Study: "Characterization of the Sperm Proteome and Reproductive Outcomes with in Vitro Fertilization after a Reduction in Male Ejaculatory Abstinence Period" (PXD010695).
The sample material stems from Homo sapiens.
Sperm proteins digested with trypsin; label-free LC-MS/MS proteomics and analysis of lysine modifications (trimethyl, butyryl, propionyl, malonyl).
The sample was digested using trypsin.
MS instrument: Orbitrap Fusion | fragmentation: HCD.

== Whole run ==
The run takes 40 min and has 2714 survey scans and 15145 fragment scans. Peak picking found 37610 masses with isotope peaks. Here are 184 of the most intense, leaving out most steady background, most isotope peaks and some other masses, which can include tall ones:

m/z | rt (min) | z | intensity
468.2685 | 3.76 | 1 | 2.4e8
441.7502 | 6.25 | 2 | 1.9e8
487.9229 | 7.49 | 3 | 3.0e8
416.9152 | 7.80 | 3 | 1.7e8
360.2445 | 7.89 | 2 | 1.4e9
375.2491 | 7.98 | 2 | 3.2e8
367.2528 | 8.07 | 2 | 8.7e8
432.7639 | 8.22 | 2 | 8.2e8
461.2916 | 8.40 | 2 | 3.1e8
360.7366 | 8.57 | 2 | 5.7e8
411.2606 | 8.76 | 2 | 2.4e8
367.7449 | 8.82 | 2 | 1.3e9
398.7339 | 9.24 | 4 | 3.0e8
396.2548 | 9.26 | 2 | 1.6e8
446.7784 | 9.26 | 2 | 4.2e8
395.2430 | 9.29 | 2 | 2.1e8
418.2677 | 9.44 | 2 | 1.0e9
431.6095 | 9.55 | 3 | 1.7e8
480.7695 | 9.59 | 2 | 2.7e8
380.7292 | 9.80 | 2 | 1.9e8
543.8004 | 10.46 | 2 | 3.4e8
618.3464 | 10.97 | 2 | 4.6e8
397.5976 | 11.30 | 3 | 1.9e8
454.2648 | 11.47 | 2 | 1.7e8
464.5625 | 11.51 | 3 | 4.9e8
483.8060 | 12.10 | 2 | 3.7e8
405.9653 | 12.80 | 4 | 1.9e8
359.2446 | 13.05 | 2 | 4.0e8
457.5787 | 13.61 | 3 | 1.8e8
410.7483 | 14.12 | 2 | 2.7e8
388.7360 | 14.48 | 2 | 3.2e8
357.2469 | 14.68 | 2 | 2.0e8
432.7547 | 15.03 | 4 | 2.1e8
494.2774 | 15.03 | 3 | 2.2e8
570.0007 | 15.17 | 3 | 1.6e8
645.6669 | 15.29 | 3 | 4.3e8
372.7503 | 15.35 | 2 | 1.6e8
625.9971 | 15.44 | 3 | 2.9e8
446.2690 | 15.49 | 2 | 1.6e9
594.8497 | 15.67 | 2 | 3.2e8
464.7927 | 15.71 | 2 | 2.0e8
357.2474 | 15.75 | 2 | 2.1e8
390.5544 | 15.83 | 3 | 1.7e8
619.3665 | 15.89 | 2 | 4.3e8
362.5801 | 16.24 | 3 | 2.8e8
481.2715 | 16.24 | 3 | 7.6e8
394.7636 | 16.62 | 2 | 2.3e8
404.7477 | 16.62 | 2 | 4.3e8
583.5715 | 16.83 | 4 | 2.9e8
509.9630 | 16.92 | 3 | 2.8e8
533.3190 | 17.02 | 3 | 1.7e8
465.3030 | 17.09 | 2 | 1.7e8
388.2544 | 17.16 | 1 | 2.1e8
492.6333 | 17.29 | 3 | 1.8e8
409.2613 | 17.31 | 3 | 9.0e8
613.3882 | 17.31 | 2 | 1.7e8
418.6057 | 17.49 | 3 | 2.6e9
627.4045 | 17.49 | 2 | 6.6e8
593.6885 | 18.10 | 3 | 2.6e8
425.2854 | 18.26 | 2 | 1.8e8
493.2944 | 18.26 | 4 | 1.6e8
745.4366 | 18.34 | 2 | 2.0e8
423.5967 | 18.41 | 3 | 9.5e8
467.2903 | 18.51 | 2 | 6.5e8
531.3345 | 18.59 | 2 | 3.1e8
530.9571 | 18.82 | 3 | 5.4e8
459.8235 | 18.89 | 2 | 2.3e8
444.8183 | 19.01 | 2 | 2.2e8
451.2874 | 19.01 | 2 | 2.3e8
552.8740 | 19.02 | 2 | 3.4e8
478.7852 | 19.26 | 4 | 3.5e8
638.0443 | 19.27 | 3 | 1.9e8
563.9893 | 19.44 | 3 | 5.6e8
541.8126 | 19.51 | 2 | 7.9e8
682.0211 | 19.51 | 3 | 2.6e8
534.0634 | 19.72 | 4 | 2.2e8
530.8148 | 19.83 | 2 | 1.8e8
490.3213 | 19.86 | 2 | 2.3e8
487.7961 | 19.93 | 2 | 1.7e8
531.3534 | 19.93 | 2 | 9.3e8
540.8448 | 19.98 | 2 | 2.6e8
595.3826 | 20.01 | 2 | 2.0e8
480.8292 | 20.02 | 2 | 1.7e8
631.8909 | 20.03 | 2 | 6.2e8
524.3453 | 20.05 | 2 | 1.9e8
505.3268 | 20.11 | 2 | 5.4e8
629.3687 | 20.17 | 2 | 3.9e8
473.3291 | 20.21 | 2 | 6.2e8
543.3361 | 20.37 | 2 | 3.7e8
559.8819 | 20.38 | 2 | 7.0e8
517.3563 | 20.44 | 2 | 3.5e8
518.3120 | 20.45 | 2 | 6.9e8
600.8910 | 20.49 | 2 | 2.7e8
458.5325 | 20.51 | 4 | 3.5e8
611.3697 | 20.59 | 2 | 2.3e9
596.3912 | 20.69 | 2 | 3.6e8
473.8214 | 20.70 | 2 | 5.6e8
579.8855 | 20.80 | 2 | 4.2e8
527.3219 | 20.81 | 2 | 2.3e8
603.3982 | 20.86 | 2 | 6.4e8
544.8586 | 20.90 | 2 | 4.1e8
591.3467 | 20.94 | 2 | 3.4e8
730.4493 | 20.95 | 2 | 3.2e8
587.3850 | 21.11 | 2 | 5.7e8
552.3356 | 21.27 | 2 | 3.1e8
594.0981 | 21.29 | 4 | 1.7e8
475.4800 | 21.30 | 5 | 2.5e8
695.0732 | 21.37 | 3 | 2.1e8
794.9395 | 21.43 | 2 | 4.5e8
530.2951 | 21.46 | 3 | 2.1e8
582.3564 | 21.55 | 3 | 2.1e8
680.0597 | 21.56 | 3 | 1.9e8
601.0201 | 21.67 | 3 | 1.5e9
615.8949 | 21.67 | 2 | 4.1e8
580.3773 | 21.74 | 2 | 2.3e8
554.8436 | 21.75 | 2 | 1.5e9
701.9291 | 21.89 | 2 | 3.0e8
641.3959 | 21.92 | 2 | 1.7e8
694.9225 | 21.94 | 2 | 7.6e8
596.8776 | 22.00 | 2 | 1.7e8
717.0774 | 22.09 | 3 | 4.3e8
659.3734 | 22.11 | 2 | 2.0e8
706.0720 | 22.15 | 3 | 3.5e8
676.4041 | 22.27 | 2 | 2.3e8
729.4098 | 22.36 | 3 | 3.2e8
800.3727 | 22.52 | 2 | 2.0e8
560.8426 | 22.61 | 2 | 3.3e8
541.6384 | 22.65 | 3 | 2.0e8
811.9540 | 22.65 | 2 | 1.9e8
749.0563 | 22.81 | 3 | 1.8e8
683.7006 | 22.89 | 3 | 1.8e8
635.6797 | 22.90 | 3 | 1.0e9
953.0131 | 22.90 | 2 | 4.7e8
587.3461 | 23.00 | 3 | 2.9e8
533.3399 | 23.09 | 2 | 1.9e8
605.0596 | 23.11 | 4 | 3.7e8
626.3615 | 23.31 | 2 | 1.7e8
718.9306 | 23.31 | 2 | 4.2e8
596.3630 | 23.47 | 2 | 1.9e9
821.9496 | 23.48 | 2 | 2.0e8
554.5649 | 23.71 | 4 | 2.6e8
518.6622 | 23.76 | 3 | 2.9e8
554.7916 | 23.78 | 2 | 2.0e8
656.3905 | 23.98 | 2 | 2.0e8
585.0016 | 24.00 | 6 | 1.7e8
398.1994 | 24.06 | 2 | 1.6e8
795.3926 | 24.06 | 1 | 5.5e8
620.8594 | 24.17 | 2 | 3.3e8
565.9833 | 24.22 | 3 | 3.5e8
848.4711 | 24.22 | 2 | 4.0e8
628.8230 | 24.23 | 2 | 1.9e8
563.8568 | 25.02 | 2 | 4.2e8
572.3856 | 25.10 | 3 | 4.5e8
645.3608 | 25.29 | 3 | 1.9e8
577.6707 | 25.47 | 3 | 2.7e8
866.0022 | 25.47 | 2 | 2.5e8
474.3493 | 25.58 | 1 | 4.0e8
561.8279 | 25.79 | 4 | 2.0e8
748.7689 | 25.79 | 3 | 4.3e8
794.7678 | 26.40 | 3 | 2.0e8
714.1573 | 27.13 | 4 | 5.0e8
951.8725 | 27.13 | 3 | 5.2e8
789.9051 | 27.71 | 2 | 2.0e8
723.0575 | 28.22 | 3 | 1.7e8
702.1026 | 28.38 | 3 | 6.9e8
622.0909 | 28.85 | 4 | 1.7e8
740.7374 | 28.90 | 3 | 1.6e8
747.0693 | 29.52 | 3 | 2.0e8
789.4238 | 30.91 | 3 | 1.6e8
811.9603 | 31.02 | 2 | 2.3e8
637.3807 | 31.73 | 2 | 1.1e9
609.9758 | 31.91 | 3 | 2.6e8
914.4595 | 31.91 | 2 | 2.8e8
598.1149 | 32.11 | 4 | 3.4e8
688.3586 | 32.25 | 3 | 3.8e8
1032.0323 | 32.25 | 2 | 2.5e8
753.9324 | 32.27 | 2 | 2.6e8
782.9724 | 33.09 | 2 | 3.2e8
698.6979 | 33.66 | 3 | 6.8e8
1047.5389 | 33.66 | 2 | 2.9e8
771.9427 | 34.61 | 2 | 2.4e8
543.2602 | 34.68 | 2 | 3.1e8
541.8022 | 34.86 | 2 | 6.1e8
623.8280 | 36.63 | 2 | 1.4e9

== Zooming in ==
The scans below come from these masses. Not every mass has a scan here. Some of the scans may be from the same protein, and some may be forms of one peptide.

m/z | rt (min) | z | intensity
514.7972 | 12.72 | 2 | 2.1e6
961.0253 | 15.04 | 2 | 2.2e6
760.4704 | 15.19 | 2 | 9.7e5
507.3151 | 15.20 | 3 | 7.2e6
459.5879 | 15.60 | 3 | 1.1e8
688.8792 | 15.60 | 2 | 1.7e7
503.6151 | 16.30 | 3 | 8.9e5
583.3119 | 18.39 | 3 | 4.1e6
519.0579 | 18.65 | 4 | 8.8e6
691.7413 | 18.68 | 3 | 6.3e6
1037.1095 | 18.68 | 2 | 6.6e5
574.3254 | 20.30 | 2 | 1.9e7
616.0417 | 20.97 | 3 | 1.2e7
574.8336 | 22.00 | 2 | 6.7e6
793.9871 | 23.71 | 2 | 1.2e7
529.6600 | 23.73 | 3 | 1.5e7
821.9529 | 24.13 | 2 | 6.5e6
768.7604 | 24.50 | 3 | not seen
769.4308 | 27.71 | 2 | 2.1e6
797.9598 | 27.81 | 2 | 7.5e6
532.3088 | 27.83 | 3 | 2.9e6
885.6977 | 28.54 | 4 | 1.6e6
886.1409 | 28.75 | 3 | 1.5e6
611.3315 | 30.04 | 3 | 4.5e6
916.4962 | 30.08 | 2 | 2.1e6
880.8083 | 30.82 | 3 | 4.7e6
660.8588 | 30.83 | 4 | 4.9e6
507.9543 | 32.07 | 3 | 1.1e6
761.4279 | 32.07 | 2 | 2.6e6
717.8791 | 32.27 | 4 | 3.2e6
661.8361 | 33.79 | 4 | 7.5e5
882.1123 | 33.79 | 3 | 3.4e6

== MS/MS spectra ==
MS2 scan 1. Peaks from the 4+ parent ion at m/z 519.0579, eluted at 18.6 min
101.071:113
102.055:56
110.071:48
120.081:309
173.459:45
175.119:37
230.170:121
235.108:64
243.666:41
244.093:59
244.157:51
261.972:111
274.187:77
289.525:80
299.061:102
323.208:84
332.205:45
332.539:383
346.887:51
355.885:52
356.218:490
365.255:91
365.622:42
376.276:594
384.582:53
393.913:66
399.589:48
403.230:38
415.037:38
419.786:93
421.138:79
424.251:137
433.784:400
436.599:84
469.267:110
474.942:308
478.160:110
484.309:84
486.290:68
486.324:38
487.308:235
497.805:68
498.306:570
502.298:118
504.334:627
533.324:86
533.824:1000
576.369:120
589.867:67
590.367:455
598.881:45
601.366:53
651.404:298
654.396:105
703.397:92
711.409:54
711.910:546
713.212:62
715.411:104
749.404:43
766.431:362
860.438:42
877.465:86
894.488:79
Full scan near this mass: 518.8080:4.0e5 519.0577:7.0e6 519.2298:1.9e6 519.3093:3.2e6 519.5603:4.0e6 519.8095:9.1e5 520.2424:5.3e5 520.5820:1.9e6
Best match: [TMT6plex]-K[TMT6plex]AAHEALQDFQK[TMT6plex]
Certainty: 0.99
Protein: Dynein axonemal heavy chain 8 (DNAH8, Q96JB1)
Fragment assignments: 376.276 is y1, 504.334 is y2, 651.404 is y3, 766.431 is y4, 894.488 is y5, 365.255 is b3++, 433.784 is b4++, 289.525 is b4+++, 498.306 is b5++, 332.539 is b5+++, 533.824 is b6++, 356.218 is b6+++, 590.367 is b7++, 393.913 is b7+++, 654.396 is b8++, 436.599 is b8+++, 711.910 is b9++, 474.942 is b9+++, 486.324 is y2-H2O, 487.308 is y2-NH3, 244.157 is y2-NH3++, 749.404 is y4-NH3, 877.465 is y5-NH3, 703.397 is b9-NH3++, 244.093 is internal QD, 101.071 is Q immonium, 102.055 is E immonium, 110.071 is H immonium, 120.081 is F immonium, 230.170 is tag ion

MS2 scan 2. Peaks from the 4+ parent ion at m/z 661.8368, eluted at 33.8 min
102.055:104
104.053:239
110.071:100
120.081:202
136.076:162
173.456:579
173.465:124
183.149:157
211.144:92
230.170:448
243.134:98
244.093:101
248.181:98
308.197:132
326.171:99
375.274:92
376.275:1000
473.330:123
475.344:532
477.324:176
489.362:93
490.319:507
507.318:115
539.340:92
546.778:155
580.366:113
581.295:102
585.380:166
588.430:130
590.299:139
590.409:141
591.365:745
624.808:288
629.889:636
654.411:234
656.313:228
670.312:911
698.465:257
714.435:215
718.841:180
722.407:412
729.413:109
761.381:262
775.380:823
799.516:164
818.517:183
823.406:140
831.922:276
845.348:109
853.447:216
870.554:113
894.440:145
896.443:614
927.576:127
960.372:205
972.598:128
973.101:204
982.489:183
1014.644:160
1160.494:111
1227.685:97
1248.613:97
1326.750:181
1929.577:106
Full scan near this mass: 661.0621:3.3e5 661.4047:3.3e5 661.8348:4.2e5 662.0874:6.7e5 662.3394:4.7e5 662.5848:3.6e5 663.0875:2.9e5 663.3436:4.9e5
Best match: [TMT6plex]-RIDDFSESC[Carbamidomethyl]PLLEMMTNK[TMT6plex]
Certainty: 0.99
Protein: Dynein axonemal heavy chain 8 (DNAH8, Q96JB1)
Fragment assignments: 376.275 is y1, 490.319 is y2, 591.365 is y3, 722.407 is y4, 853.447 is y5, 982.489 is y6, 729.413 is b4, 546.778 is b7++, 590.299 is b8++, 670.312 is b9++, 718.841 is b10++, 775.380 is b11++, 831.922 is b12++, 896.443 is b13++, 581.295 is b8-H2O++, 823.406 is b12-NH3++, 183.149 is internal PL-CO, 211.144 is internal PL, 243.134 is internal LE, 102.055 is E immonium, 104.053 is M immonium, 120.081 is F immonium, 230.170 is tag ion

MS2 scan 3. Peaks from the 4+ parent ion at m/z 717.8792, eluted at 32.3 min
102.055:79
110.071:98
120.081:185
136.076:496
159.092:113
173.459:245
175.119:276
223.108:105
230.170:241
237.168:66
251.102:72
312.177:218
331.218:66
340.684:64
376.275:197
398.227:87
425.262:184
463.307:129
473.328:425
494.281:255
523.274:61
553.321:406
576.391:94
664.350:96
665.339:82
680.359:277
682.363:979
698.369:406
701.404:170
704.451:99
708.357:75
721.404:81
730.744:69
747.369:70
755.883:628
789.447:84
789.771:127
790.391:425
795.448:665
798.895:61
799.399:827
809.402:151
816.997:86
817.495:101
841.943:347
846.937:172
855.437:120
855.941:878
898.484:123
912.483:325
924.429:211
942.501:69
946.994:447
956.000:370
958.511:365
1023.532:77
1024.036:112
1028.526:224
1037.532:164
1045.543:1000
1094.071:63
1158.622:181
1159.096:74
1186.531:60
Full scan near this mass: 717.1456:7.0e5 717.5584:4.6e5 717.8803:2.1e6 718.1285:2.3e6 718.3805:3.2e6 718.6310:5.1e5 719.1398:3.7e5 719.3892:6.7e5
Best match: [TMT6plex]-TYWEDNK[TMT6plex]N[Deamidated]SLISYLEQIHR
Certainty: 0.95
Not ruled out: [TMT6plex]-TYWEDN[Deamidated]K[TMT6plex]NSLISYLEQIHR (0.05)
Protein: Carboxypeptidase E (CPE, P16870)
Fragment assignments for the first candidate: 175.119 is y1, 312.177 is y2, 425.262 is y3, 553.321 is y4, 682.363 is y5, 795.448 is y6, 398.227 is y6++, 958.511 is y7, 1045.543 is y8, 523.274 is y8++, 1158.622 is y9, 331.218 is b1, 494.281 is b2, 680.359 is b3, 809.402 is b4, 924.429 is b5, 698.369 is b7++, 755.883 is b8++, 799.399 is b9++, 855.941 is b10++, 912.483 is b11++, 956.000 is b12++, 1037.532 is b13++, 1094.071 is b14++, 664.350 is y5-H2O, 665.339 is y5-NH3, 747.369 is b8-NH3++, 790.391 is b9-H2O++, 846.937 is b10-H2O++, 946.994 is b12-H2O++, 223.108 is internal SY-CO, 251.102 is internal SY, 102.055 is E immonium, 110.071 is H immonium, 136.076 is Y immonium, 159.092 is W immonium, 230.170 is tag ion

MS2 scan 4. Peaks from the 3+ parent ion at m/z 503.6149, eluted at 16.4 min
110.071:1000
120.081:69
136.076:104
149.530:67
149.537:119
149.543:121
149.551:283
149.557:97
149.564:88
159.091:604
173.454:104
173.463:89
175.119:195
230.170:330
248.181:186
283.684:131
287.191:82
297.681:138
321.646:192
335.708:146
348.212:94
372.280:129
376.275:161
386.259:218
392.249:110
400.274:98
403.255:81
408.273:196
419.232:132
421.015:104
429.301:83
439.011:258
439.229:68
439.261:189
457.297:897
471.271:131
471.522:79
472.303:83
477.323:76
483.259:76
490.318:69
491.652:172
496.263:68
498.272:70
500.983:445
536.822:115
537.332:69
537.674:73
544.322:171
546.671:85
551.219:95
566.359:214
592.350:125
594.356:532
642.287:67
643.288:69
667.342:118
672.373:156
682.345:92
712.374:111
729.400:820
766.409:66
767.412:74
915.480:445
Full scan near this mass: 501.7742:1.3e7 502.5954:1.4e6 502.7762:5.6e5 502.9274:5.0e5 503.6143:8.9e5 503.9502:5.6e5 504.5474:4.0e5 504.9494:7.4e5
Best match: [TMT6plex]-GVAHWGQQQIR
Certainty: 0.99
Protein: Dynein axonemal heavy chain 8 (DNAH8, Q96JB1)
Fragment assignments: 175.119 is y1, 544.322 is y4, 672.373 is y5, 729.400 is y6, 915.480 is y7, 287.191 is b1, 386.259 is b2, 457.297 is b3, 594.356 is b4, 297.681 is b4++, 419.232 is b6++, 483.259 is b7++, 712.374 is y6-NH3, 429.301 is a3, 566.359 is a4, 110.071 is H immonium, 159.091 is W immonium, 230.170 is tag ion

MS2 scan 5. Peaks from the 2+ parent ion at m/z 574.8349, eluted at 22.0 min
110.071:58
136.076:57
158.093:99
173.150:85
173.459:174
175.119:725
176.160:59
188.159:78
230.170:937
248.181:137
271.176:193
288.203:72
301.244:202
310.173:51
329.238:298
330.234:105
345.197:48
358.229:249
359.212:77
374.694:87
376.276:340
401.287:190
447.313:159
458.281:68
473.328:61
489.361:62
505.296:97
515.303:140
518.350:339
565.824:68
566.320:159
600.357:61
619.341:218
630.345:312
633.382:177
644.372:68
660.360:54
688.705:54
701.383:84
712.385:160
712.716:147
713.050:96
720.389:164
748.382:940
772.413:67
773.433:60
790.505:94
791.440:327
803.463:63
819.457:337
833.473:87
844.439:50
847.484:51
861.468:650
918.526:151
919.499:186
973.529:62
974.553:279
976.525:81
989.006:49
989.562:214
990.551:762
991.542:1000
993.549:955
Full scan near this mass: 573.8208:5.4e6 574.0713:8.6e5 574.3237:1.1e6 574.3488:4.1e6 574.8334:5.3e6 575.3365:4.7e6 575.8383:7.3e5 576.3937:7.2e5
Best match: [TMT6plex]-QFNEIIR
Certainty: 0.99
Protein: Dynein axonemal heavy chain 8 (DNAH8, Q96JB1)
Fragment assignments: 175.119 is y1, 288.203 is y2, 401.287 is y3, 644.372 is y5, 791.440 is y6, 358.229 is b1, 505.296 is b2, 619.341 is b3, 748.382 is b4, 861.468 is b5, 974.553 is b6, 158.093 is y1-NH3, 271.176 is y2-NH3, 773.433 is y6-H2O, 844.439 is b5-NH3, 330.234 is a1, 720.389 is a4, 833.473 is a5, 565.824 is p-H2O++, 566.320 is p-NH3++, 230.170 is tag ion

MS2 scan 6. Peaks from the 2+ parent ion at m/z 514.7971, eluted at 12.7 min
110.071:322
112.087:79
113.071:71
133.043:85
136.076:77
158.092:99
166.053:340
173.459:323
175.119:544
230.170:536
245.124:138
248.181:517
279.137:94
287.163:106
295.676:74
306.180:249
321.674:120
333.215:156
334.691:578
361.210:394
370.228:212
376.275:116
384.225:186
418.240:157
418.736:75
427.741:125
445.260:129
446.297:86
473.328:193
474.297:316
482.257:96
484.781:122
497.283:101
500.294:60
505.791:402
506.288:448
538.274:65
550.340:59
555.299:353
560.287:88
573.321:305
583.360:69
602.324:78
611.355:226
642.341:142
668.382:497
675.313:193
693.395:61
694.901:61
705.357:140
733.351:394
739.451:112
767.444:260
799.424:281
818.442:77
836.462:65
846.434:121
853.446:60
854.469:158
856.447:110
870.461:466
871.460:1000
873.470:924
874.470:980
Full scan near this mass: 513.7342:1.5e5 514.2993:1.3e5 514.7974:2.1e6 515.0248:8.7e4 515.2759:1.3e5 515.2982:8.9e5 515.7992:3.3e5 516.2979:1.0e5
Best match: [TMT6plex]-MIHGVSR
Certainty: 0.99
Protein: Dynein axonemal heavy chain 8 (DNAH8, Q96JB1)
Fragment assignments: 175.119 is y1, 418.240 is y4, 555.299 is y5, 361.210 is b1, 474.297 is b2, 611.355 is b3, 668.382 is b4, 334.691 is b4++, 767.444 is b5, 384.225 is b5++, 854.469 is b6, 427.741 is b6++, 158.092 is y1-NH3, 245.124 is y2-NH3, 538.274 is y5-NH3, 836.462 is b6-H2O, 418.736 is b6-H2O++, 333.215 is a1, 446.297 is a2, 583.360 is a3, 739.451 is a5, 505.791 is p-H2O++, 506.288 is p-NH3++, 110.071 is H immonium, 112.087 is R-NH3 immonium, 230.170 is tag ion

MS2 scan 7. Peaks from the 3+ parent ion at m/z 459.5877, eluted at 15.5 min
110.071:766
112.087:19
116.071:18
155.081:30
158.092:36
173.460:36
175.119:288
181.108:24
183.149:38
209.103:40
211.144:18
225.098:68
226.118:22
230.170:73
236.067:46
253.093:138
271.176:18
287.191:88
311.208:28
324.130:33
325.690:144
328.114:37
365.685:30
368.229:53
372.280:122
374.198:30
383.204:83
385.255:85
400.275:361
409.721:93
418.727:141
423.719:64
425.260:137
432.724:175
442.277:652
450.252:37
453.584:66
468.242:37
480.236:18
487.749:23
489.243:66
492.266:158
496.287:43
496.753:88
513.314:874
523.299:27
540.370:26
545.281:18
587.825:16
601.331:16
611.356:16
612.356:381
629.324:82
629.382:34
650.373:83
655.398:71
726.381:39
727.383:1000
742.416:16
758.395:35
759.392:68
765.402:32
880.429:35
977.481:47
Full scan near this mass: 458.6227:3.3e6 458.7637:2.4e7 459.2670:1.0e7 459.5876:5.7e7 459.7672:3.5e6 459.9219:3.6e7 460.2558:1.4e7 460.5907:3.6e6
Best match: [TMT6plex]-GLPDDHAGPIR
Certainty: 0.99
Protein: Alanyl-tRNA editing protein Aarsd1 (AARSD1, Q9BTE6)
Fragment assignments: 175.119 is y1, 385.255 is y3, 442.277 is y4, 513.314 is y5, 650.373 is y6, 325.690 is y6++, 765.402 is y7, 383.204 is y7++, 880.429 is y8, 977.481 is y9, 489.243 is y9++, 287.191 is b1, 400.275 is b2, 612.356 is b4, 727.383 is b5, 432.724 is b6++, 468.242 is b7++, 496.753 is b8++, 545.281 is b9++, 158.092 is y1-NH3, 271.176 is y2-NH3, 368.229 is y3-NH3, 496.287 is y5-NH3, 374.198 is y7-H2O++, 480.236 is y9-H2O++, 423.719 is b6-H2O++, 487.749 is b8-H2O++, 372.280 is a2, 453.584 is p-H2O+++, 155.081 is internal GP, 181.108 is internal HA-CO, 183.149 is internal LP-CO, 209.103 is internal HA, 211.144 is internal LP, 225.098 is internal DH-CO, 226.118 is internal AGP, 253.093 is internal DH, 324.130 is internal DHA, 328.114 is internal PDD, 110.071 is H immonium, 112.087 is R-NH3 immonium, 230.170 is tag ion

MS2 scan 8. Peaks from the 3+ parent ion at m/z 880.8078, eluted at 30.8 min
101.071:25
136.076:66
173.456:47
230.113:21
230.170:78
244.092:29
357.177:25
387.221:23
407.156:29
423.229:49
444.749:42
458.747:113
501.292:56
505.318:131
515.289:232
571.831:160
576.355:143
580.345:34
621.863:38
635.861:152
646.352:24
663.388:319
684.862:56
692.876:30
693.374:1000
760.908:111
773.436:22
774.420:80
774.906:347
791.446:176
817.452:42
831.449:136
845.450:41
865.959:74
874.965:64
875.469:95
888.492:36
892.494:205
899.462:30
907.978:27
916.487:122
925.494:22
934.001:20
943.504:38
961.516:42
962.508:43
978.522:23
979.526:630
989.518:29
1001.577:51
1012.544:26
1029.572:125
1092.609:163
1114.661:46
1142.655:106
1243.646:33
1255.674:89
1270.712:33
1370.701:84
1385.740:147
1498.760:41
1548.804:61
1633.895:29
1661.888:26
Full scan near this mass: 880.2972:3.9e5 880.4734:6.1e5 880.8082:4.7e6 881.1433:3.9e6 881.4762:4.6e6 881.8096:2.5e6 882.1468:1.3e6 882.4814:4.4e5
Best match: [TMT6plex]-RMEAQALLQDYISTQSAK[TMT6plex]E
Certainty: 0.99
Protein: Alanyl-tRNA editing protein Aarsd1 (AARSD1, Q9BTE6)
Fragment assignments: 505.318 is y2, 576.355 is y3, 663.388 is y4, 791.446 is y5, 892.494 is y6, 979.526 is y7, 1092.609 is y8, 1255.674 is y9, 1370.701 is y10, 1498.760 is y11, 962.508 is y15++, 646.352 is b3, 845.450 is b5, 423.229 is b5++, 916.487 is b6, 458.747 is b6++, 1029.572 is b7, 515.289 is b7++, 1142.655 is b8, 571.831 is b8++, 1270.712 is b9, 635.861 is b9++, 1385.740 is b10, 693.374 is b10++, 1548.804 is b11, 774.906 is b11++, 1661.888 is b12, 831.449 is b12++, 874.965 is b13++, 925.494 is b14++, 989.518 is b15++, 773.436 is y5-H2O, 774.420 is y5-NH3, 387.221 is y5-H2O++, 875.469 is y6-NH3, 961.516 is y7-H2O, 899.462 is b6-NH3, 1012.544 is b7-NH3, 684.862 is b10-NH3++, 865.959 is b13-H2O++, 817.452 is a5, 888.492 is a6, 1001.577 is a7, 1114.661 is a8, 1633.895 is a12, 230.113 is internal TQ, 244.092 is internal QD, 357.177 is internal LQD, 407.156 is internal QDY, 101.071 is Q immonium, 136.076 is Y immonium, 230.170 is tag ion

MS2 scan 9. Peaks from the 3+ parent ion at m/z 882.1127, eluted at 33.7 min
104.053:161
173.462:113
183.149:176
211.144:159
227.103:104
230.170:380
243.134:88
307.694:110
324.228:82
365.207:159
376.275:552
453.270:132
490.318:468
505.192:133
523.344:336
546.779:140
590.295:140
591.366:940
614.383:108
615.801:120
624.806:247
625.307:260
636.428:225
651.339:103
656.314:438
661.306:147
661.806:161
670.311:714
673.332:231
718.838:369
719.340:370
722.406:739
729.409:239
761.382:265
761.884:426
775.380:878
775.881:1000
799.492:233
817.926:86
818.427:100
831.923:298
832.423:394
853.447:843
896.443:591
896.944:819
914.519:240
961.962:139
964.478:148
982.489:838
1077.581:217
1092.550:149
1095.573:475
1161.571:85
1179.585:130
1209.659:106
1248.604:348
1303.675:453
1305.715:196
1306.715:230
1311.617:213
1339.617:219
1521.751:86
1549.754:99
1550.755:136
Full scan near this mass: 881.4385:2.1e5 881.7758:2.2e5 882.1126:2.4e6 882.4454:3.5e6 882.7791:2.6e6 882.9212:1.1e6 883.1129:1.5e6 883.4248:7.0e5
The same neutral mass as scan 2, at another charge and at about the same time. The peaks in common include scan 2's b12++, b13++, y1, y2, y3, y4, y5 and y6.
Best match: [TMT6plex]-RIDDFSESC[Carbamidomethyl]PLLEMMTNK[TMT6plex]
Certainty: 0.99
Protein: Dynein axonemal heavy chain 8 (DNAH8, Q96JB1)
Fragment assignments: 376.275 is y1, 490.318 is y2, 591.366 is y3, 722.406 is y4, 853.447 is y5, 982.489 is y6, 1095.573 is y7, 1305.715 is y9, 614.383 is b3, 307.694 is b3++, 729.409 is b4, 365.207 is b4++, 1092.550 is b7, 546.779 is b7++, 1179.585 is b8, 590.295 is b8++, 1339.617 is b9, 670.311 is b9++, 718.838 is b10++, 1549.754 is b11, 775.380 is b11++, 831.923 is b12++, 896.443 is b13++, 961.962 is b14++, 964.478 is y6-H2O, 1161.571 is b8-H2O, 661.306 is b9-H2O++, 1311.617 is a9, 1521.751 is a11, 183.149 is internal PL-CO, 211.144 is internal PL, 243.134 is internal LE, 324.228 is internal PLL, 453.270 is internal PLLE, 104.053 is M immonium, 230.170 is tag ion, 661.806 is b9-H2O++ iso1, 719.340 is b10++ iso1, 775.881 is b11++ iso1, 832.423 is b12++ iso1, 896.944 is b13++ iso1, 1306.715 is y9 iso1, 1550.755 is b11 iso1

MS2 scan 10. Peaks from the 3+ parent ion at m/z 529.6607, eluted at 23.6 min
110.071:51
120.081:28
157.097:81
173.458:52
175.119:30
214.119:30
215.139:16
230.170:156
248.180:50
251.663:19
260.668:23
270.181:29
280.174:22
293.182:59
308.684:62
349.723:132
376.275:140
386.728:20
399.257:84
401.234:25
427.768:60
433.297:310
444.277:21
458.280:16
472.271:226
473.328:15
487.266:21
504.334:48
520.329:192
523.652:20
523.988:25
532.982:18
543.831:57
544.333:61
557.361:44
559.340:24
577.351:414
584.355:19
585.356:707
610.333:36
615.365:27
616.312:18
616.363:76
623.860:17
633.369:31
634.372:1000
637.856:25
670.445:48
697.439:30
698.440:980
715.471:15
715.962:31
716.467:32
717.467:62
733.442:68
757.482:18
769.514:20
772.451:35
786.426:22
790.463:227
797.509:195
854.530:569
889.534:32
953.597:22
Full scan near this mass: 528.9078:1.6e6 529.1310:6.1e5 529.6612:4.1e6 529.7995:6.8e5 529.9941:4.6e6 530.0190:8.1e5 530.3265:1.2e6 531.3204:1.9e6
Best match: [TMT6plex]-GNALLVGVGGSGK[TMT6plex]
Certainty: 0.99
Protein: Dynein axonemal heavy chain 8 (DNAH8, Q96JB1) (or a close relative)
Fragment assignments: 376.275 is y1, 433.297 is y2, 520.329 is y3, 260.668 is y3++, 577.351 is y4, 634.372 is y5, 733.442 is y6, 790.463 is y7, 889.534 is y8, 401.234 is b2, 472.271 is b3, 585.356 is b4, 698.440 is b5, 797.509 is b6, 854.530 is b7, 953.597 is b8, 251.663 is y3-H2O++, 559.340 is y4-H2O, 280.174 is y4-H2O++, 616.363 is y5-H2O, 308.684 is y5-H2O++, 772.451 is y7-H2O, 386.728 is y7-H2O++, 444.277 is a3, 557.361 is a4, 670.445 is a5, 769.514 is a6, 523.652 is p-H2O+++, 523.988 is p-NH3+++, 157.097 is internal VG, 214.119 is internal GVG, 270.181 is internal LVG, 230.170 is tag ion

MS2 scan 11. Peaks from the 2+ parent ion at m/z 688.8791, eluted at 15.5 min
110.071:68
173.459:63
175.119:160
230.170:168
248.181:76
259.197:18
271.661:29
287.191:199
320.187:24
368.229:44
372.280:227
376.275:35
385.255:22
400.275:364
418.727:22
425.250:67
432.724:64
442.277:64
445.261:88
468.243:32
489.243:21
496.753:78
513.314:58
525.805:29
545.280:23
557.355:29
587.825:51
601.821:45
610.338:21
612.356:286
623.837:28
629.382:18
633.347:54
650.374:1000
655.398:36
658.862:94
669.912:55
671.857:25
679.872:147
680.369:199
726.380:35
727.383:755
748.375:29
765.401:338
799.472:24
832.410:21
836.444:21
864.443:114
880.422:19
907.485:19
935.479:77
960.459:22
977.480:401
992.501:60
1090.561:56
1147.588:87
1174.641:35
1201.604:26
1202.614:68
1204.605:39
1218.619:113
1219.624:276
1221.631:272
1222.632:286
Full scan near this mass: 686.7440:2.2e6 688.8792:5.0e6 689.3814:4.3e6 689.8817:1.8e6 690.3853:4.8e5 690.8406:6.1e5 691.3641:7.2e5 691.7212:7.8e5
The same neutral mass as scan 7, at another charge and at about the same time. Shared peaks include scan 7's y3, y4, y5, y6, y7, y8, y9 and y9++.
Best match: [TMT6plex]-GLPDDHAGPIR
Certainty: 0.99
Protein: Alanyl-tRNA editing protein Aarsd1 (AARSD1, Q9BTE6)
Fragment assignments: 175.119 is y1, 385.255 is y3, 442.277 is y4, 513.314 is y5, 650.374 is y6, 765.401 is y7, 880.422 is y8, 977.480 is y9, 489.243 is y9++, 1090.561 is y10, 287.191 is b1, 400.275 is b2, 612.356 is b4, 727.383 is b5, 864.443 is b6, 432.724 is b6++, 935.479 is b7, 468.243 is b7++, 992.501 is b8, 496.753 is b8++, 545.280 is b9++, 601.821 is b10++, 368.229 is y3-NH3, 425.250 is y4-NH3, 633.347 is y6-NH3, 748.375 is y7-NH3, 960.459 is y9-NH3, 259.197 is a1, 372.280 is a2, 836.444 is a6, 907.485 is a7, 679.872 is p-H2O++, 680.369 is p-NH3++, 110.071 is H immonium, 230.170 is tag ion

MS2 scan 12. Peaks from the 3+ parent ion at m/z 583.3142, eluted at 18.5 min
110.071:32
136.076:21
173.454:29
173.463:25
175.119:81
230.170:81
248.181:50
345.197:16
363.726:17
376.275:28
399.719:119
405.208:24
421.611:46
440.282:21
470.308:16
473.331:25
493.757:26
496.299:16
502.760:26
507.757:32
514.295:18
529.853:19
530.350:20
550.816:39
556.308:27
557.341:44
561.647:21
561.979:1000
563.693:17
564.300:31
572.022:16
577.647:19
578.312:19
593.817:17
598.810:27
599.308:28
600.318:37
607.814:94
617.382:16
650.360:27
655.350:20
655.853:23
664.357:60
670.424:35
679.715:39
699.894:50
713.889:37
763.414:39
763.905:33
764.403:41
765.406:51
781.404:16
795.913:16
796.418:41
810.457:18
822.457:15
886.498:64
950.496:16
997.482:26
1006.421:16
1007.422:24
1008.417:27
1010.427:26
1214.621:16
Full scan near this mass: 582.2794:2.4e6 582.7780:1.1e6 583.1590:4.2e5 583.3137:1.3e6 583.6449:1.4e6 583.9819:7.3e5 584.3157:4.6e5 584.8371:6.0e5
Best match: [TMT6plex]-ARPEDSELSIVM[Oxidation]R
Certainty: 0.99
Protein: Dynein axonemal heavy chain 8 (DNAH8, Q96JB1)
Fragment assignments: 175.119 is y1, 950.496 is y8, 399.719 is b5++, 507.757 is b7++, 564.300 is b8++, 1214.621 is b9, 607.814 is b9++, 664.357 is b10++, 713.889 is b11++, 470.308 is y4-CH4SO, 557.341 is y5-CH4SO, 670.424 is y6-CH4SO, 886.498 is y8-CH4SO, 440.282 is b2-NH3, 781.404 is b5-NH3, 997.482 is b7-NH3, 598.810 is b9-H2O++, 655.350 is b10-H2O++, 561.979 is p-CH4SO+++, 230.170 is tag ion, 599.308 is b9-H2O++ iso1, 655.853 is b10-H2O++ iso1

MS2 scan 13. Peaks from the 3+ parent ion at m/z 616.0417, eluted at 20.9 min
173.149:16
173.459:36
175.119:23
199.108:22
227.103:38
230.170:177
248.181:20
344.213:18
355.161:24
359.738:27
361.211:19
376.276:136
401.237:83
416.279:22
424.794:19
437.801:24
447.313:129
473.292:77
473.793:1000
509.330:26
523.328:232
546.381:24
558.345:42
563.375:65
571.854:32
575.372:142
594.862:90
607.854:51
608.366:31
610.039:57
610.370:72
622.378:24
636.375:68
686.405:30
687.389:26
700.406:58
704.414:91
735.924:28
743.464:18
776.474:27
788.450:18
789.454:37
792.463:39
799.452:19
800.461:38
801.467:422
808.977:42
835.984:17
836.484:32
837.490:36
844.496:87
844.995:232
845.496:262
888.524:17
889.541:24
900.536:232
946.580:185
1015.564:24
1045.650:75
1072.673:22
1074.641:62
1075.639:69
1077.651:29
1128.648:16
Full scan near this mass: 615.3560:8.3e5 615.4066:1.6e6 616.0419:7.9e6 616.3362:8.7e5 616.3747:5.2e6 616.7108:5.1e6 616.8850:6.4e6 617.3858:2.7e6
Best match: [TMT6plex]-MK[TMT6plex]LDVPEQAK[TMT6plex]
Certainty: 0.99
Protein: Dynein axonemal heavy chain 8 (DNAH8, Q96JB1)
Fragment assignments: 376.276 is y1, 447.313 is y2, 575.372 is y3, 704.414 is y4, 801.467 is y5, 401.237 is y5++, 900.536 is y6, 1015.564 is y7, 1128.648 is y8, 361.211 is b1, 359.738 is b2++, 416.279 is b3++, 946.580 is b4, 473.793 is b4++, 1045.650 is b5, 523.328 is b5++, 571.854 is b6++, 636.375 is b7++, 700.406 is b8++, 735.924 is b9++, 558.345 is y3-NH3, 686.405 is y4-H2O, 687.389 is y4-NH3, 610.039 is p-H2O+++, 610.370 is p-NH3+++, 199.108 is internal PE-CO, 227.103 is internal PE, 355.161 is internal PEQ, 230.170 is tag ion

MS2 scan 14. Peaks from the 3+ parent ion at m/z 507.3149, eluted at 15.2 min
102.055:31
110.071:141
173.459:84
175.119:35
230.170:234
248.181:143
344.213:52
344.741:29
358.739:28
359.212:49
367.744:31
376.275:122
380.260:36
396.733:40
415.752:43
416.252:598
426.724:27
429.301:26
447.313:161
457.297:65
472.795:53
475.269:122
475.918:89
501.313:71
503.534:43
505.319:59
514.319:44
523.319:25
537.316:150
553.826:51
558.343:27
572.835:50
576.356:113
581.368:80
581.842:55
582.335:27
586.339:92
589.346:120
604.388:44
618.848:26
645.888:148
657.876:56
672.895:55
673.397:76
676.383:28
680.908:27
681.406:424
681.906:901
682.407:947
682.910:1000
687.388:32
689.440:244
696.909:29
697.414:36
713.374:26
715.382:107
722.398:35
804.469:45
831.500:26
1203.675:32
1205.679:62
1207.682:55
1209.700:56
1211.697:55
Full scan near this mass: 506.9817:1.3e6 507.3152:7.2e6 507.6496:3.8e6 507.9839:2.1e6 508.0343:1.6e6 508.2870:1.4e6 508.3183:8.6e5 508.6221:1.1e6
Best match: [TMT6plex]-EK[TMT6plex]DIEAK[TMT6plex]
Certainty: 0.85
Not ruled out: [TMT6plex]-EK[TMT6plex]DLEAK[TMT6plex] (0.15)
Protein: Dynein axonemal heavy chain 8 (DNAH8, Q96JB1) (or a close relative)
Fragment assignments for the first candidate: 376.275 is y1, 447.313 is y2, 576.356 is y3, 689.440 is y4, 804.469 is y5, 581.368 is y6++, 359.212 is b1, 358.739 is b2++, 831.500 is b3, 416.252 is b3++, 472.795 is b4++, 537.316 is b5++, 572.835 is b6++, 429.301 is y2-H2O, 558.343 is y3-H2O, 501.313 is p-H2O+++, 102.055 is E immonium, 230.170 is tag ion

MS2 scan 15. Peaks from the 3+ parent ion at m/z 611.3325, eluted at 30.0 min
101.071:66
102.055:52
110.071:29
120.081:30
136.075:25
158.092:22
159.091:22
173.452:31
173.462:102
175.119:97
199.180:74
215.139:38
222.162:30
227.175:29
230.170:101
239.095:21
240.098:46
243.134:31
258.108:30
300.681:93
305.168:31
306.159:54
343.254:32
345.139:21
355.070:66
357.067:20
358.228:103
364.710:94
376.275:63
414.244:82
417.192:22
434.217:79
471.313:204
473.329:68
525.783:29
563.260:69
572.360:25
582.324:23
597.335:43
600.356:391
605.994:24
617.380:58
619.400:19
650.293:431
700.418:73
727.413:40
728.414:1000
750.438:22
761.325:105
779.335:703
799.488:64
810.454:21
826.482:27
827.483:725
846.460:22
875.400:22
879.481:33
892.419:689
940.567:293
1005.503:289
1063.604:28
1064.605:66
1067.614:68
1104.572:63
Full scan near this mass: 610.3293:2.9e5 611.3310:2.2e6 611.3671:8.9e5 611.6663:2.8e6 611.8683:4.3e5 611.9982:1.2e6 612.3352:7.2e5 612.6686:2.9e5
Best match: [TMT6plex]-QIEQVLIESEQMR
Certainty: 0.99
Protein: Dynein axonemal heavy chain 8 (DNAH8, Q96JB1)
Fragment assignments: 175.119 is y1, 306.159 is y2, 434.217 is y3, 563.260 is y4, 650.293 is y5, 779.335 is y6, 892.419 is y7, 1005.503 is y8, 1104.572 is y9, 358.228 is b1, 471.313 is b2, 600.356 is b3, 728.414 is b4, 827.483 is b5, 940.567 is b6, 158.092 is y1-NH3, 417.192 is y3-NH3, 761.325 is y6-H2O, 875.400 is y7-NH3, 810.454 is b5-NH3, 572.360 is a3, 700.418 is a4, 799.488 is a5, 199.180 is internal LI-CO, 215.139 is internal IE-CO, 227.175 is internal LI, 240.098 is internal EQ-H2O, 243.134 is internal IE, 258.108 is internal EQ, 345.139 is internal SEQ, 101.071 is Q immonium, 102.055 is E immonium, 230.170 is tag ion
Probably mixed in: [TMT6plex]-LEMTAAK[TMT6plex] [z=2] - 376.275 is y1, 619.400 is y4, 750.438 is y5, 846.460 is b6, 879.481 is y6

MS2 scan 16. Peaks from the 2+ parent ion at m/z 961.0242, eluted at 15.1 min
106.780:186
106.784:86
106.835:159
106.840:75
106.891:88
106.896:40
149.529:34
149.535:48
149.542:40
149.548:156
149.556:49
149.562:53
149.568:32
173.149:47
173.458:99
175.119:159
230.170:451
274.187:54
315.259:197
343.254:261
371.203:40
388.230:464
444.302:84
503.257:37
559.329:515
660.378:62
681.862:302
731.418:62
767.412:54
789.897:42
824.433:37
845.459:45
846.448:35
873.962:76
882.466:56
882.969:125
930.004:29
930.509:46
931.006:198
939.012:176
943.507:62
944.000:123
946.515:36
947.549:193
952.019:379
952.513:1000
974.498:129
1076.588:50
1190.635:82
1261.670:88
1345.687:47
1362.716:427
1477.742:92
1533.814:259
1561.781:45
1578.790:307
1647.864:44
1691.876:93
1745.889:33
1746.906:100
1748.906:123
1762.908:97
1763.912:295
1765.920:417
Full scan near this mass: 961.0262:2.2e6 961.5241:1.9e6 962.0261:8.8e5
Best match: [TMT6plex]-ITDTANESK[TMT6plex]DNVR
Certainty: 0.99
Protein: Dynein axonemal heavy chain 8 (DNAH8, Q96JB1)
Fragment assignments: 175.119 is y1, 274.187 is y2, 388.230 is y3, 503.257 is y4, 947.549 is y6, 1076.588 is y7, 1190.635 is y8, 1261.670 is y9, 1362.716 is y10, 681.862 is y10++, 1477.742 is y11, 1578.790 is y12, 789.897 is y12++, 343.254 is b1, 444.302 is b2, 559.329 is b3, 660.378 is b4, 731.418 is b5, 845.459 is b6, 974.498 is b7, 1533.814 is b10, 767.412 is b10++, 1647.864 is b11, 824.433 is b11++, 873.962 is b12++, 371.203 is y3-NH3, 1345.687 is y10-NH3, 315.259 is a1, 952.019 is p-H2O++, 952.513 is p-NH3++, 230.170 is tag ion

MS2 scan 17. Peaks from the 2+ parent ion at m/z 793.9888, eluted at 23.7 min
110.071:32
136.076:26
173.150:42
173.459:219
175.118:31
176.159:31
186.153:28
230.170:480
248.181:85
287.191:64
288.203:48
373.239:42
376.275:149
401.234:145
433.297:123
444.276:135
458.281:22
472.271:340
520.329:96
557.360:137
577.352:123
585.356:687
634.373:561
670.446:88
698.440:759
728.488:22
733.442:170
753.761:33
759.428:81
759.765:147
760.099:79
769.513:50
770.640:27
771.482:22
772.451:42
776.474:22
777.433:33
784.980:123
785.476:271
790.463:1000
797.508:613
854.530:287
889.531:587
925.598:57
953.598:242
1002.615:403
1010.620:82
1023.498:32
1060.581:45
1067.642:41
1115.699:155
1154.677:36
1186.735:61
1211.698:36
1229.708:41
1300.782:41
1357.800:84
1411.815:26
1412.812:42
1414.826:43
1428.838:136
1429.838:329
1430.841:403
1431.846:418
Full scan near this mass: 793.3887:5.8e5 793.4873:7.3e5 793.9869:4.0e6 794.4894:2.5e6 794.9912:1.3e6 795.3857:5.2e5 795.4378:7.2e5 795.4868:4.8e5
The same neutral mass as scan 10, at another charge and at about the same time. Shared peaks include that scan's y1, y2, y3, y4, y5, y6, y7 and y8.
Best match: [TMT6plex]-GNALLVGVGGSGK[TMT6plex]
Certainty: 0.99
Protein: Dynein axonemal heavy chain 8 (DNAH8, Q96JB1) (or a close relative)
Fragment assignments: 376.275 is y1, 433.297 is y2, 520.329 is y3, 577.352 is y4, 634.373 is y5, 733.442 is y6, 790.463 is y7, 889.531 is y8, 1002.615 is y9, 1115.699 is y10, 1186.735 is y11, 1300.782 is y12, 287.191 is b1, 401.234 is b2, 472.271 is b3, 585.356 is b4, 698.440 is b5, 797.508 is b6, 854.530 is b7, 953.598 is b8, 1010.620 is b9, 1067.642 is b10, 1154.677 is b11, 1211.698 is b12, 772.451 is y7-H2O, 373.239 is a2, 444.276 is a3, 557.360 is a4, 670.446 is a5, 769.513 is a6, 925.598 is a8, 784.980 is p-H2O++, 785.476 is p-NH3++, 230.170 is tag ion

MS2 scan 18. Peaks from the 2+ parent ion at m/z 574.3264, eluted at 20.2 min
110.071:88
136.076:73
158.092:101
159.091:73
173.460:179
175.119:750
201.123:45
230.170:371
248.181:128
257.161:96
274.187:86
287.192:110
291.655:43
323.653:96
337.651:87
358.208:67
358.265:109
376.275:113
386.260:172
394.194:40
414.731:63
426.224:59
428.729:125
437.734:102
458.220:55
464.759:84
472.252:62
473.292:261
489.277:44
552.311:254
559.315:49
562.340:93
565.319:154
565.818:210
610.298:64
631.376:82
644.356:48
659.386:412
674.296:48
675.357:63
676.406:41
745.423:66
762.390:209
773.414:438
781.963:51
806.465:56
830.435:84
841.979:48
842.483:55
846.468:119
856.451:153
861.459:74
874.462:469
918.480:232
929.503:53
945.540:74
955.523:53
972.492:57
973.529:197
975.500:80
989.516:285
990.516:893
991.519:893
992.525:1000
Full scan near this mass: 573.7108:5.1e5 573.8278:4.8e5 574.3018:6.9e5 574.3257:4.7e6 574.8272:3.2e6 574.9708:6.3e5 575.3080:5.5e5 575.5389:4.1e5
Best match: [TMT6plex]-GVSWNTVR
Certainty: 0.99
Protein: Dynein axonemal heavy chain 8 (DNAH8, Q96JB1)
Fragment assignments: 175.119 is y1, 274.187 is y2, 489.277 is y4, 675.357 is y5, 762.390 is y6, 861.459 is y7, 287.192 is b1, 386.260 is b2, 473.292 is b3, 773.414 is b5, 874.462 is b6, 973.529 is b7, 158.092 is y1-NH3, 257.161 is y2-NH3, 358.208 is y3-NH3, 472.252 is y4-NH3, 856.451 is b6-H2O, 955.523 is b7-H2O, 358.265 is a2, 745.423 is a5, 846.468 is a6, 945.540 is a7, 565.319 is p-H2O++, 159.091 is W immonium, 230.170 is tag ion, 565.818 is p-H2O++ iso1

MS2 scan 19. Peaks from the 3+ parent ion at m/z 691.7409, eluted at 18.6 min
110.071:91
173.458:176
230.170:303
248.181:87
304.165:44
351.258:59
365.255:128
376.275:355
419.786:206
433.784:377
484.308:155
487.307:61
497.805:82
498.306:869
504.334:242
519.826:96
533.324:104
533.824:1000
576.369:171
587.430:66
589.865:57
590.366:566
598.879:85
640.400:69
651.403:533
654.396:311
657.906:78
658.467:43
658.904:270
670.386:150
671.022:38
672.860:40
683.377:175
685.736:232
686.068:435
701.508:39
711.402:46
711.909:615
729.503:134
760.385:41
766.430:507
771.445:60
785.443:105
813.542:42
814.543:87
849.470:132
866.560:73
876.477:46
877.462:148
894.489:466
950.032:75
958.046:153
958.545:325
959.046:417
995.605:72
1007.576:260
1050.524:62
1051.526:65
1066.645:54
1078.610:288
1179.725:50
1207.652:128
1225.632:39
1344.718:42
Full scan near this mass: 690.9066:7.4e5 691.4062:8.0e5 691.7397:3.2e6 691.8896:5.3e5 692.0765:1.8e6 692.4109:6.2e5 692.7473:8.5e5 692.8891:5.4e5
The same neutral mass as scan 1, at another charge and at about the same time. Shared peaks include that scan's b7++, b8++, b9++, y1, y2, y3, y4 and y5.
Best match: [TMT6plex]-K[TMT6plex]AAHEALQDFQK[TMT6plex]
Certainty: 0.99
Protein: Dynein axonemal heavy chain 8 (DNAH8, Q96JB1)
Fragment assignments: 376.275 is y1, 504.334 is y2, 651.403 is y3, 766.430 is y4, 894.489 is y5, 1007.576 is y6, 1078.610 is y7, 1207.652 is y8, 1344.718 is y9, 672.860 is y9++, 587.430 is b1, 658.467 is b2, 729.503 is b3, 365.255 is b3++, 866.560 is b4, 433.784 is b4++, 995.605 is b5, 498.306 is b5++, 1066.645 is b6, 533.824 is b6++, 1179.725 is b7, 590.366 is b7++, 654.396 is b8++, 711.909 is b9++, 785.443 is b10++, 849.470 is b11++, 487.307 is y2-NH3, 876.477 is y5-H2O, 877.462 is y5-NH3, 701.508 is a3, 685.736 is p-H2O+++, 686.068 is p-NH3+++, 110.071 is H immonium, 230.170 is tag ion

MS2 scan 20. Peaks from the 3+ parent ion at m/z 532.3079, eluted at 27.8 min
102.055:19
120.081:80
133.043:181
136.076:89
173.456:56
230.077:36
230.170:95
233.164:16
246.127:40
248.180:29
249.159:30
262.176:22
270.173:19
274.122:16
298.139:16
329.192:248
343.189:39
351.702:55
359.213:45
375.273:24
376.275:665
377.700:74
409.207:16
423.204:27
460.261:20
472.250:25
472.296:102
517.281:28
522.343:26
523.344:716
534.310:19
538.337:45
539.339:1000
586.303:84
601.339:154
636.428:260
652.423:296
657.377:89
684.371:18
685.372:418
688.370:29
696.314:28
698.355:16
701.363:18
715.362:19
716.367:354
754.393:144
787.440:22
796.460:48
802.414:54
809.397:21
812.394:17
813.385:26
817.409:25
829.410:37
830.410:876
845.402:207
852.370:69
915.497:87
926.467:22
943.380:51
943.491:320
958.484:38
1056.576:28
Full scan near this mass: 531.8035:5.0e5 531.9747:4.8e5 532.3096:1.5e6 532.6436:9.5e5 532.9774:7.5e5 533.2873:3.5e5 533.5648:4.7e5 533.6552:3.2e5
Best match: [TMT6plex]-ELEDNLLYK[TMT6plex]
Certainty: 0.99
Protein: Dynein axonemal heavy chain 8 (DNAH8, Q96JB1)
Fragment assignments: 376.275 is y1, 539.339 is y2, 270.173 is y2++, 652.423 is y3, 359.213 is b1, 472.296 is b2, 601.339 is b3, 716.367 is b4, 830.410 is b5, 943.491 is b6, 1056.576 is b7, 698.355 is b4-H2O, 812.394 is b5-H2O, 813.385 is b5-NH3, 926.467 is b6-NH3, 688.370 is a4, 802.414 is a5, 915.497 is a6, 230.077 is internal DN, 102.055 is E immonium, 136.076 is Y immonium, 230.170 is tag ion

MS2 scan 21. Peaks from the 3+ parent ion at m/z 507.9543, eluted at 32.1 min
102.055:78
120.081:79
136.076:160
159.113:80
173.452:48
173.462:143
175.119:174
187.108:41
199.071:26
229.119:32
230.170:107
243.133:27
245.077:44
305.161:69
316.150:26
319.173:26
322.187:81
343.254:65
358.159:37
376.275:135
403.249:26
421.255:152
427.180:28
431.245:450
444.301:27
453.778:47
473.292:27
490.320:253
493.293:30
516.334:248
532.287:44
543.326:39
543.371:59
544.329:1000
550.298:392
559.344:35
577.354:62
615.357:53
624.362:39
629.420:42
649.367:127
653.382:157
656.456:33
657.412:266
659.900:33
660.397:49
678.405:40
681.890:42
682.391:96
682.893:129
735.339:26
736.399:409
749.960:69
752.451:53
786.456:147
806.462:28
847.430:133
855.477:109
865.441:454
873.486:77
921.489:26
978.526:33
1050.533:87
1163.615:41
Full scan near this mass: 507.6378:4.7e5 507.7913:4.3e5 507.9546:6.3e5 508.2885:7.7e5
Best match: [TMT6plex]-SNLLESVEVFR
Certainty: 0.99
Protein: Dynein axonemal heavy chain 8 (DNAH8, Q96JB1)
Fragment assignments: 175.119 is y1, 322.187 is y2, 421.255 is y3, 550.298 is y4, 649.367 is y5, 736.399 is y6, 865.441 is y7, 978.526 is y8, 431.245 is b2, 544.329 is b3, 657.412 is b4, 786.456 is b5, 873.486 is b6, 305.161 is y2-NH3, 532.287 is y4-H2O, 847.430 is y7-H2O, 855.477 is b6-H2O, 403.249 is a2, 516.334 is a3, 629.420 is a4, 159.113 is internal SV-CO, 187.108 is internal SV, 229.119 is internal VE, 243.133 is internal LE, 316.150 is internal ESV, 102.055 is E immonium, 120.081 is F immonium, 230.170 is tag ion

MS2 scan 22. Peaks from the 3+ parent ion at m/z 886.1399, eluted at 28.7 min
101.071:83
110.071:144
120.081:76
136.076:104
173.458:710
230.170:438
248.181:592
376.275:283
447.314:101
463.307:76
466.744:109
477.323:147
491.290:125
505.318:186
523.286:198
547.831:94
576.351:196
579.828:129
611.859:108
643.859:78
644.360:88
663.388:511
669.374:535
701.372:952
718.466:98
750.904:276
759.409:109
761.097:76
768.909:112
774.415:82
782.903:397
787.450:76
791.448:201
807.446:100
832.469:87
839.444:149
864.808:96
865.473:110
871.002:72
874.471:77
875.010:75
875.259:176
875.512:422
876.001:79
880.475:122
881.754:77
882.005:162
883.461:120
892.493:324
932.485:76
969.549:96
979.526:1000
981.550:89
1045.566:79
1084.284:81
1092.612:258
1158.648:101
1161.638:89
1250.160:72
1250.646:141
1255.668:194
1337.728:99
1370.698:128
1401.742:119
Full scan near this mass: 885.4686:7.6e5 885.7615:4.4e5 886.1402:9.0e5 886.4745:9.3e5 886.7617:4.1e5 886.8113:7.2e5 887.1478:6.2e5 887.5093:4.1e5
Against scan 8, the neutral mass is about 16.00 Da heavier. Shared peaks include that scan's y3, y4, y5, y6, y7, y8, y9 and y10. Moved by the same mass, divided by the ion's charge: scan 8's b6 to 932.485, b6++ to 466.744, b7 to 1045.566, b7++ to 523.286, b8 to 1158.648.
Best match: [TMT6plex]-RM[Oxidation]EAQALLQDYISTQSAK[TMT6plex]E
Certainty: 0.99
Protein: Alanyl-tRNA editing protein Aarsd1 (AARSD1, Q9BTE6)
Fragment assignments: 505.318 is y2, 576.351 is y3, 663.388 is y4, 791.448 is y5, 892.493 is y6, 979.526 is y7, 1092.612 is y8, 1255.668 is y9, 1370.698 is y10, 932.485 is b6, 466.744 is b6++, 1045.566 is b7, 523.286 is b7++, 1158.648 is b8, 579.828 is b8++, 643.859 is b9++, 1401.742 is b10, 701.372 is b10++, 782.903 is b11++, 839.444 is b12++, 774.415 is y5-NH3, 864.808 is p-CH4SO+++, 101.071 is Q immonium, 136.076 is Y immonium, 230.170 is tag ion, 644.360 is b9++ iso1

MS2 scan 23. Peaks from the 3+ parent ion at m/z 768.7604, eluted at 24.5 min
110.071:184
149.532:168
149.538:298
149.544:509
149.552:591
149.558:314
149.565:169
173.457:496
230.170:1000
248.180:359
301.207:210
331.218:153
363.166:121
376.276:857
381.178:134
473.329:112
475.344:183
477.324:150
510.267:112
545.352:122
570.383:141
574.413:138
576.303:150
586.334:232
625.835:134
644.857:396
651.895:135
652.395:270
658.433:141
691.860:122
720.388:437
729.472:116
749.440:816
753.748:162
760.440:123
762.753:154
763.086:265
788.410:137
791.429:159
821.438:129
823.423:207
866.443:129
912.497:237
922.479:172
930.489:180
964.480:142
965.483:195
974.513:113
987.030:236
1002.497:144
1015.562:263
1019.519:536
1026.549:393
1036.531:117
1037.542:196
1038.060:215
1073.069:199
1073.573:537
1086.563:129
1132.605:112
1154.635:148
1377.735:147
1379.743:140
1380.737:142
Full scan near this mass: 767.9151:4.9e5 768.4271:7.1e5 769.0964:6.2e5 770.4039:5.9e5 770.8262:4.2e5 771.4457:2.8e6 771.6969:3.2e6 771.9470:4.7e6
Best match: [TMT6plex]-TLTLANGDRIPMAPSC[Carbamidomethyl]K[TMT6plex] as its M+1 isotope
Certainty: 0.99
Protein: Dynein axonemal heavy chain 8 (DNAH8, Q96JB1)
Fragment assignments: 376.276 is y1, 720.388 is y4, 791.429 is y5, 1019.519 is y7, 510.267 is y7++, 1132.605 is y8, 644.857 is y9++, 823.423 is y13++, 930.489 is y15++, 987.030 is y16++, 331.218 is b1, 545.352 is b3, 658.433 is b4, 729.472 is b5, 1015.562 is b8, 586.334 is b9++, 1002.497 is y7-NH3, 1154.635 is b9-NH3, 762.753 is p-NH3+++, 230.170 is tag ion, 763.086 is p-NH3+++ iso1

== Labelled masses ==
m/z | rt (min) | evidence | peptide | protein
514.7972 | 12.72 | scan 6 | [TMT6plex]-MIHGVSR | DNAH8
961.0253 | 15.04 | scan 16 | [TMT6plex]-ITDTANESK[TMT6plex]DNVR | DNAH8
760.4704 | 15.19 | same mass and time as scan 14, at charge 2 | [TMT6plex]-EK[TMT6plex]DIEAK[TMT6plex] | DNAH8 (or a close relative)
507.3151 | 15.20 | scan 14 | [TMT6plex]-EK[TMT6plex]DIEAK[TMT6plex] | DNAH8 (or a close relative)
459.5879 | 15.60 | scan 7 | [TMT6plex]-GLPDDHAGPIR | AARSD1
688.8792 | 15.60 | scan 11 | [TMT6plex]-GLPDDHAGPIR | AARSD1
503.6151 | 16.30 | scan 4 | [TMT6plex]-GVAHWGQQQIR | DNAH8
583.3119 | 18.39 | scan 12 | [TMT6plex]-ARPEDSELSIVM[Oxidation]R | DNAH8
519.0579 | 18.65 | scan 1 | [TMT6plex]-K[TMT6plex]AAHEALQDFQK[TMT6plex] | DNAH8
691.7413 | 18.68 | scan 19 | [TMT6plex]-K[TMT6plex]AAHEALQDFQK[TMT6plex] | DNAH8
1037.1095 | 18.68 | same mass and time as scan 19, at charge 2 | [TMT6plex]-K[TMT6plex]AAHEALQDFQK[TMT6plex] | DNAH8
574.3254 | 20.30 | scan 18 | [TMT6plex]-GVSWNTVR | DNAH8
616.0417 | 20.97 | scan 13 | [TMT6plex]-MK[TMT6plex]LDVPEQAK[TMT6plex] | DNAH8
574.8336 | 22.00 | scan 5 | [TMT6plex]-QFNEIIR | DNAH8
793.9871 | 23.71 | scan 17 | [TMT6plex]-GNALLVGVGGSGK[TMT6plex] | DNAH8 (or a close relative)
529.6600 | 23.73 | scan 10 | [TMT6plex]-GNALLVGVGGSGK[TMT6plex] | DNAH8 (or a close relative)
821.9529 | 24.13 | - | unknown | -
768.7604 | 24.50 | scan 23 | [TMT6plex]-TLTLANGDRIPMAPSC[Carbamidomethyl]K[TMT6plex] as its M+1 isotope | DNAH8
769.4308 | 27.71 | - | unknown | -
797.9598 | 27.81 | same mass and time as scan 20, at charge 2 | [TMT6plex]-ELEDNLLYK[TMT6plex] | DNAH8
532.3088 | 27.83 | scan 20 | [TMT6plex]-ELEDNLLYK[TMT6plex] | DNAH8
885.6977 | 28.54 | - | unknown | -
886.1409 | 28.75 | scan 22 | [TMT6plex]-RM[Oxidation]EAQALLQDYISTQSAK[TMT6plex]E | AARSD1
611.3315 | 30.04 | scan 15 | [TMT6plex]-QIEQVLIESEQMR | DNAH8
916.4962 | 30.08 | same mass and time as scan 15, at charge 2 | [TMT6plex]-QIEQVLIESEQMR | DNAH8
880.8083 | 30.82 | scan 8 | [TMT6plex]-RMEAQALLQDYISTQSAK[TMT6plex]E | AARSD1
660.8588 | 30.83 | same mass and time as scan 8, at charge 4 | [TMT6plex]-RMEAQALLQDYISTQSAK[TMT6plex]E | AARSD1
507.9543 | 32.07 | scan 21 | [TMT6plex]-SNLLESVEVFR | DNAH8
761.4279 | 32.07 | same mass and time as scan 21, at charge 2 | [TMT6plex]-SNLLESVEVFR | DNAH8
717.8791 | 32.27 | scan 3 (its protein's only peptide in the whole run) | [TMT6plex]-TYWEDNK[TMT6plex]N[Deamidated]SLISYLEQIHR (site uncertain) | CPE (rests on one peptide)
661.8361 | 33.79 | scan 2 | [TMT6plex]-RIDDFSESC[Carbamidomethyl]PLLEMMTNK[TMT6plex] | DNAH8
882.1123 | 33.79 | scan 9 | [TMT6plex]-RIDDFSESC[Carbamidomethyl]PLLEMMTNK[TMT6plex] | DNAH8

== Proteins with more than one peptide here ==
- Scans 1, 2, 4, 5, 6, 9, 10, 12, 13, 14, 15, 16, 17, 18, 19, 20, 21 and 23: 15 peptides of Dynein axonemal heavy chain 8 (DNAH8, Q96JB1). These scans cover residues 152-164, 223-235, 268-274, 618-627, 920-930, 998-1009, 1195-1205, 1338-1355, 1407-1413, 2037-2049, 2224-2240, 2780-2786, 2814-2826, 3624-3632 and 4101-4108 of its 4490 residues. 2 of the peptides could also come from a close relative.
- Scans 7, 8, 11 and 22: 2 peptides of Alanyl-tRNA editing protein Aarsd1 (AARSD1, Q9BTE6). These scans cover residues 187-197 and 394-412 of its 412 residues.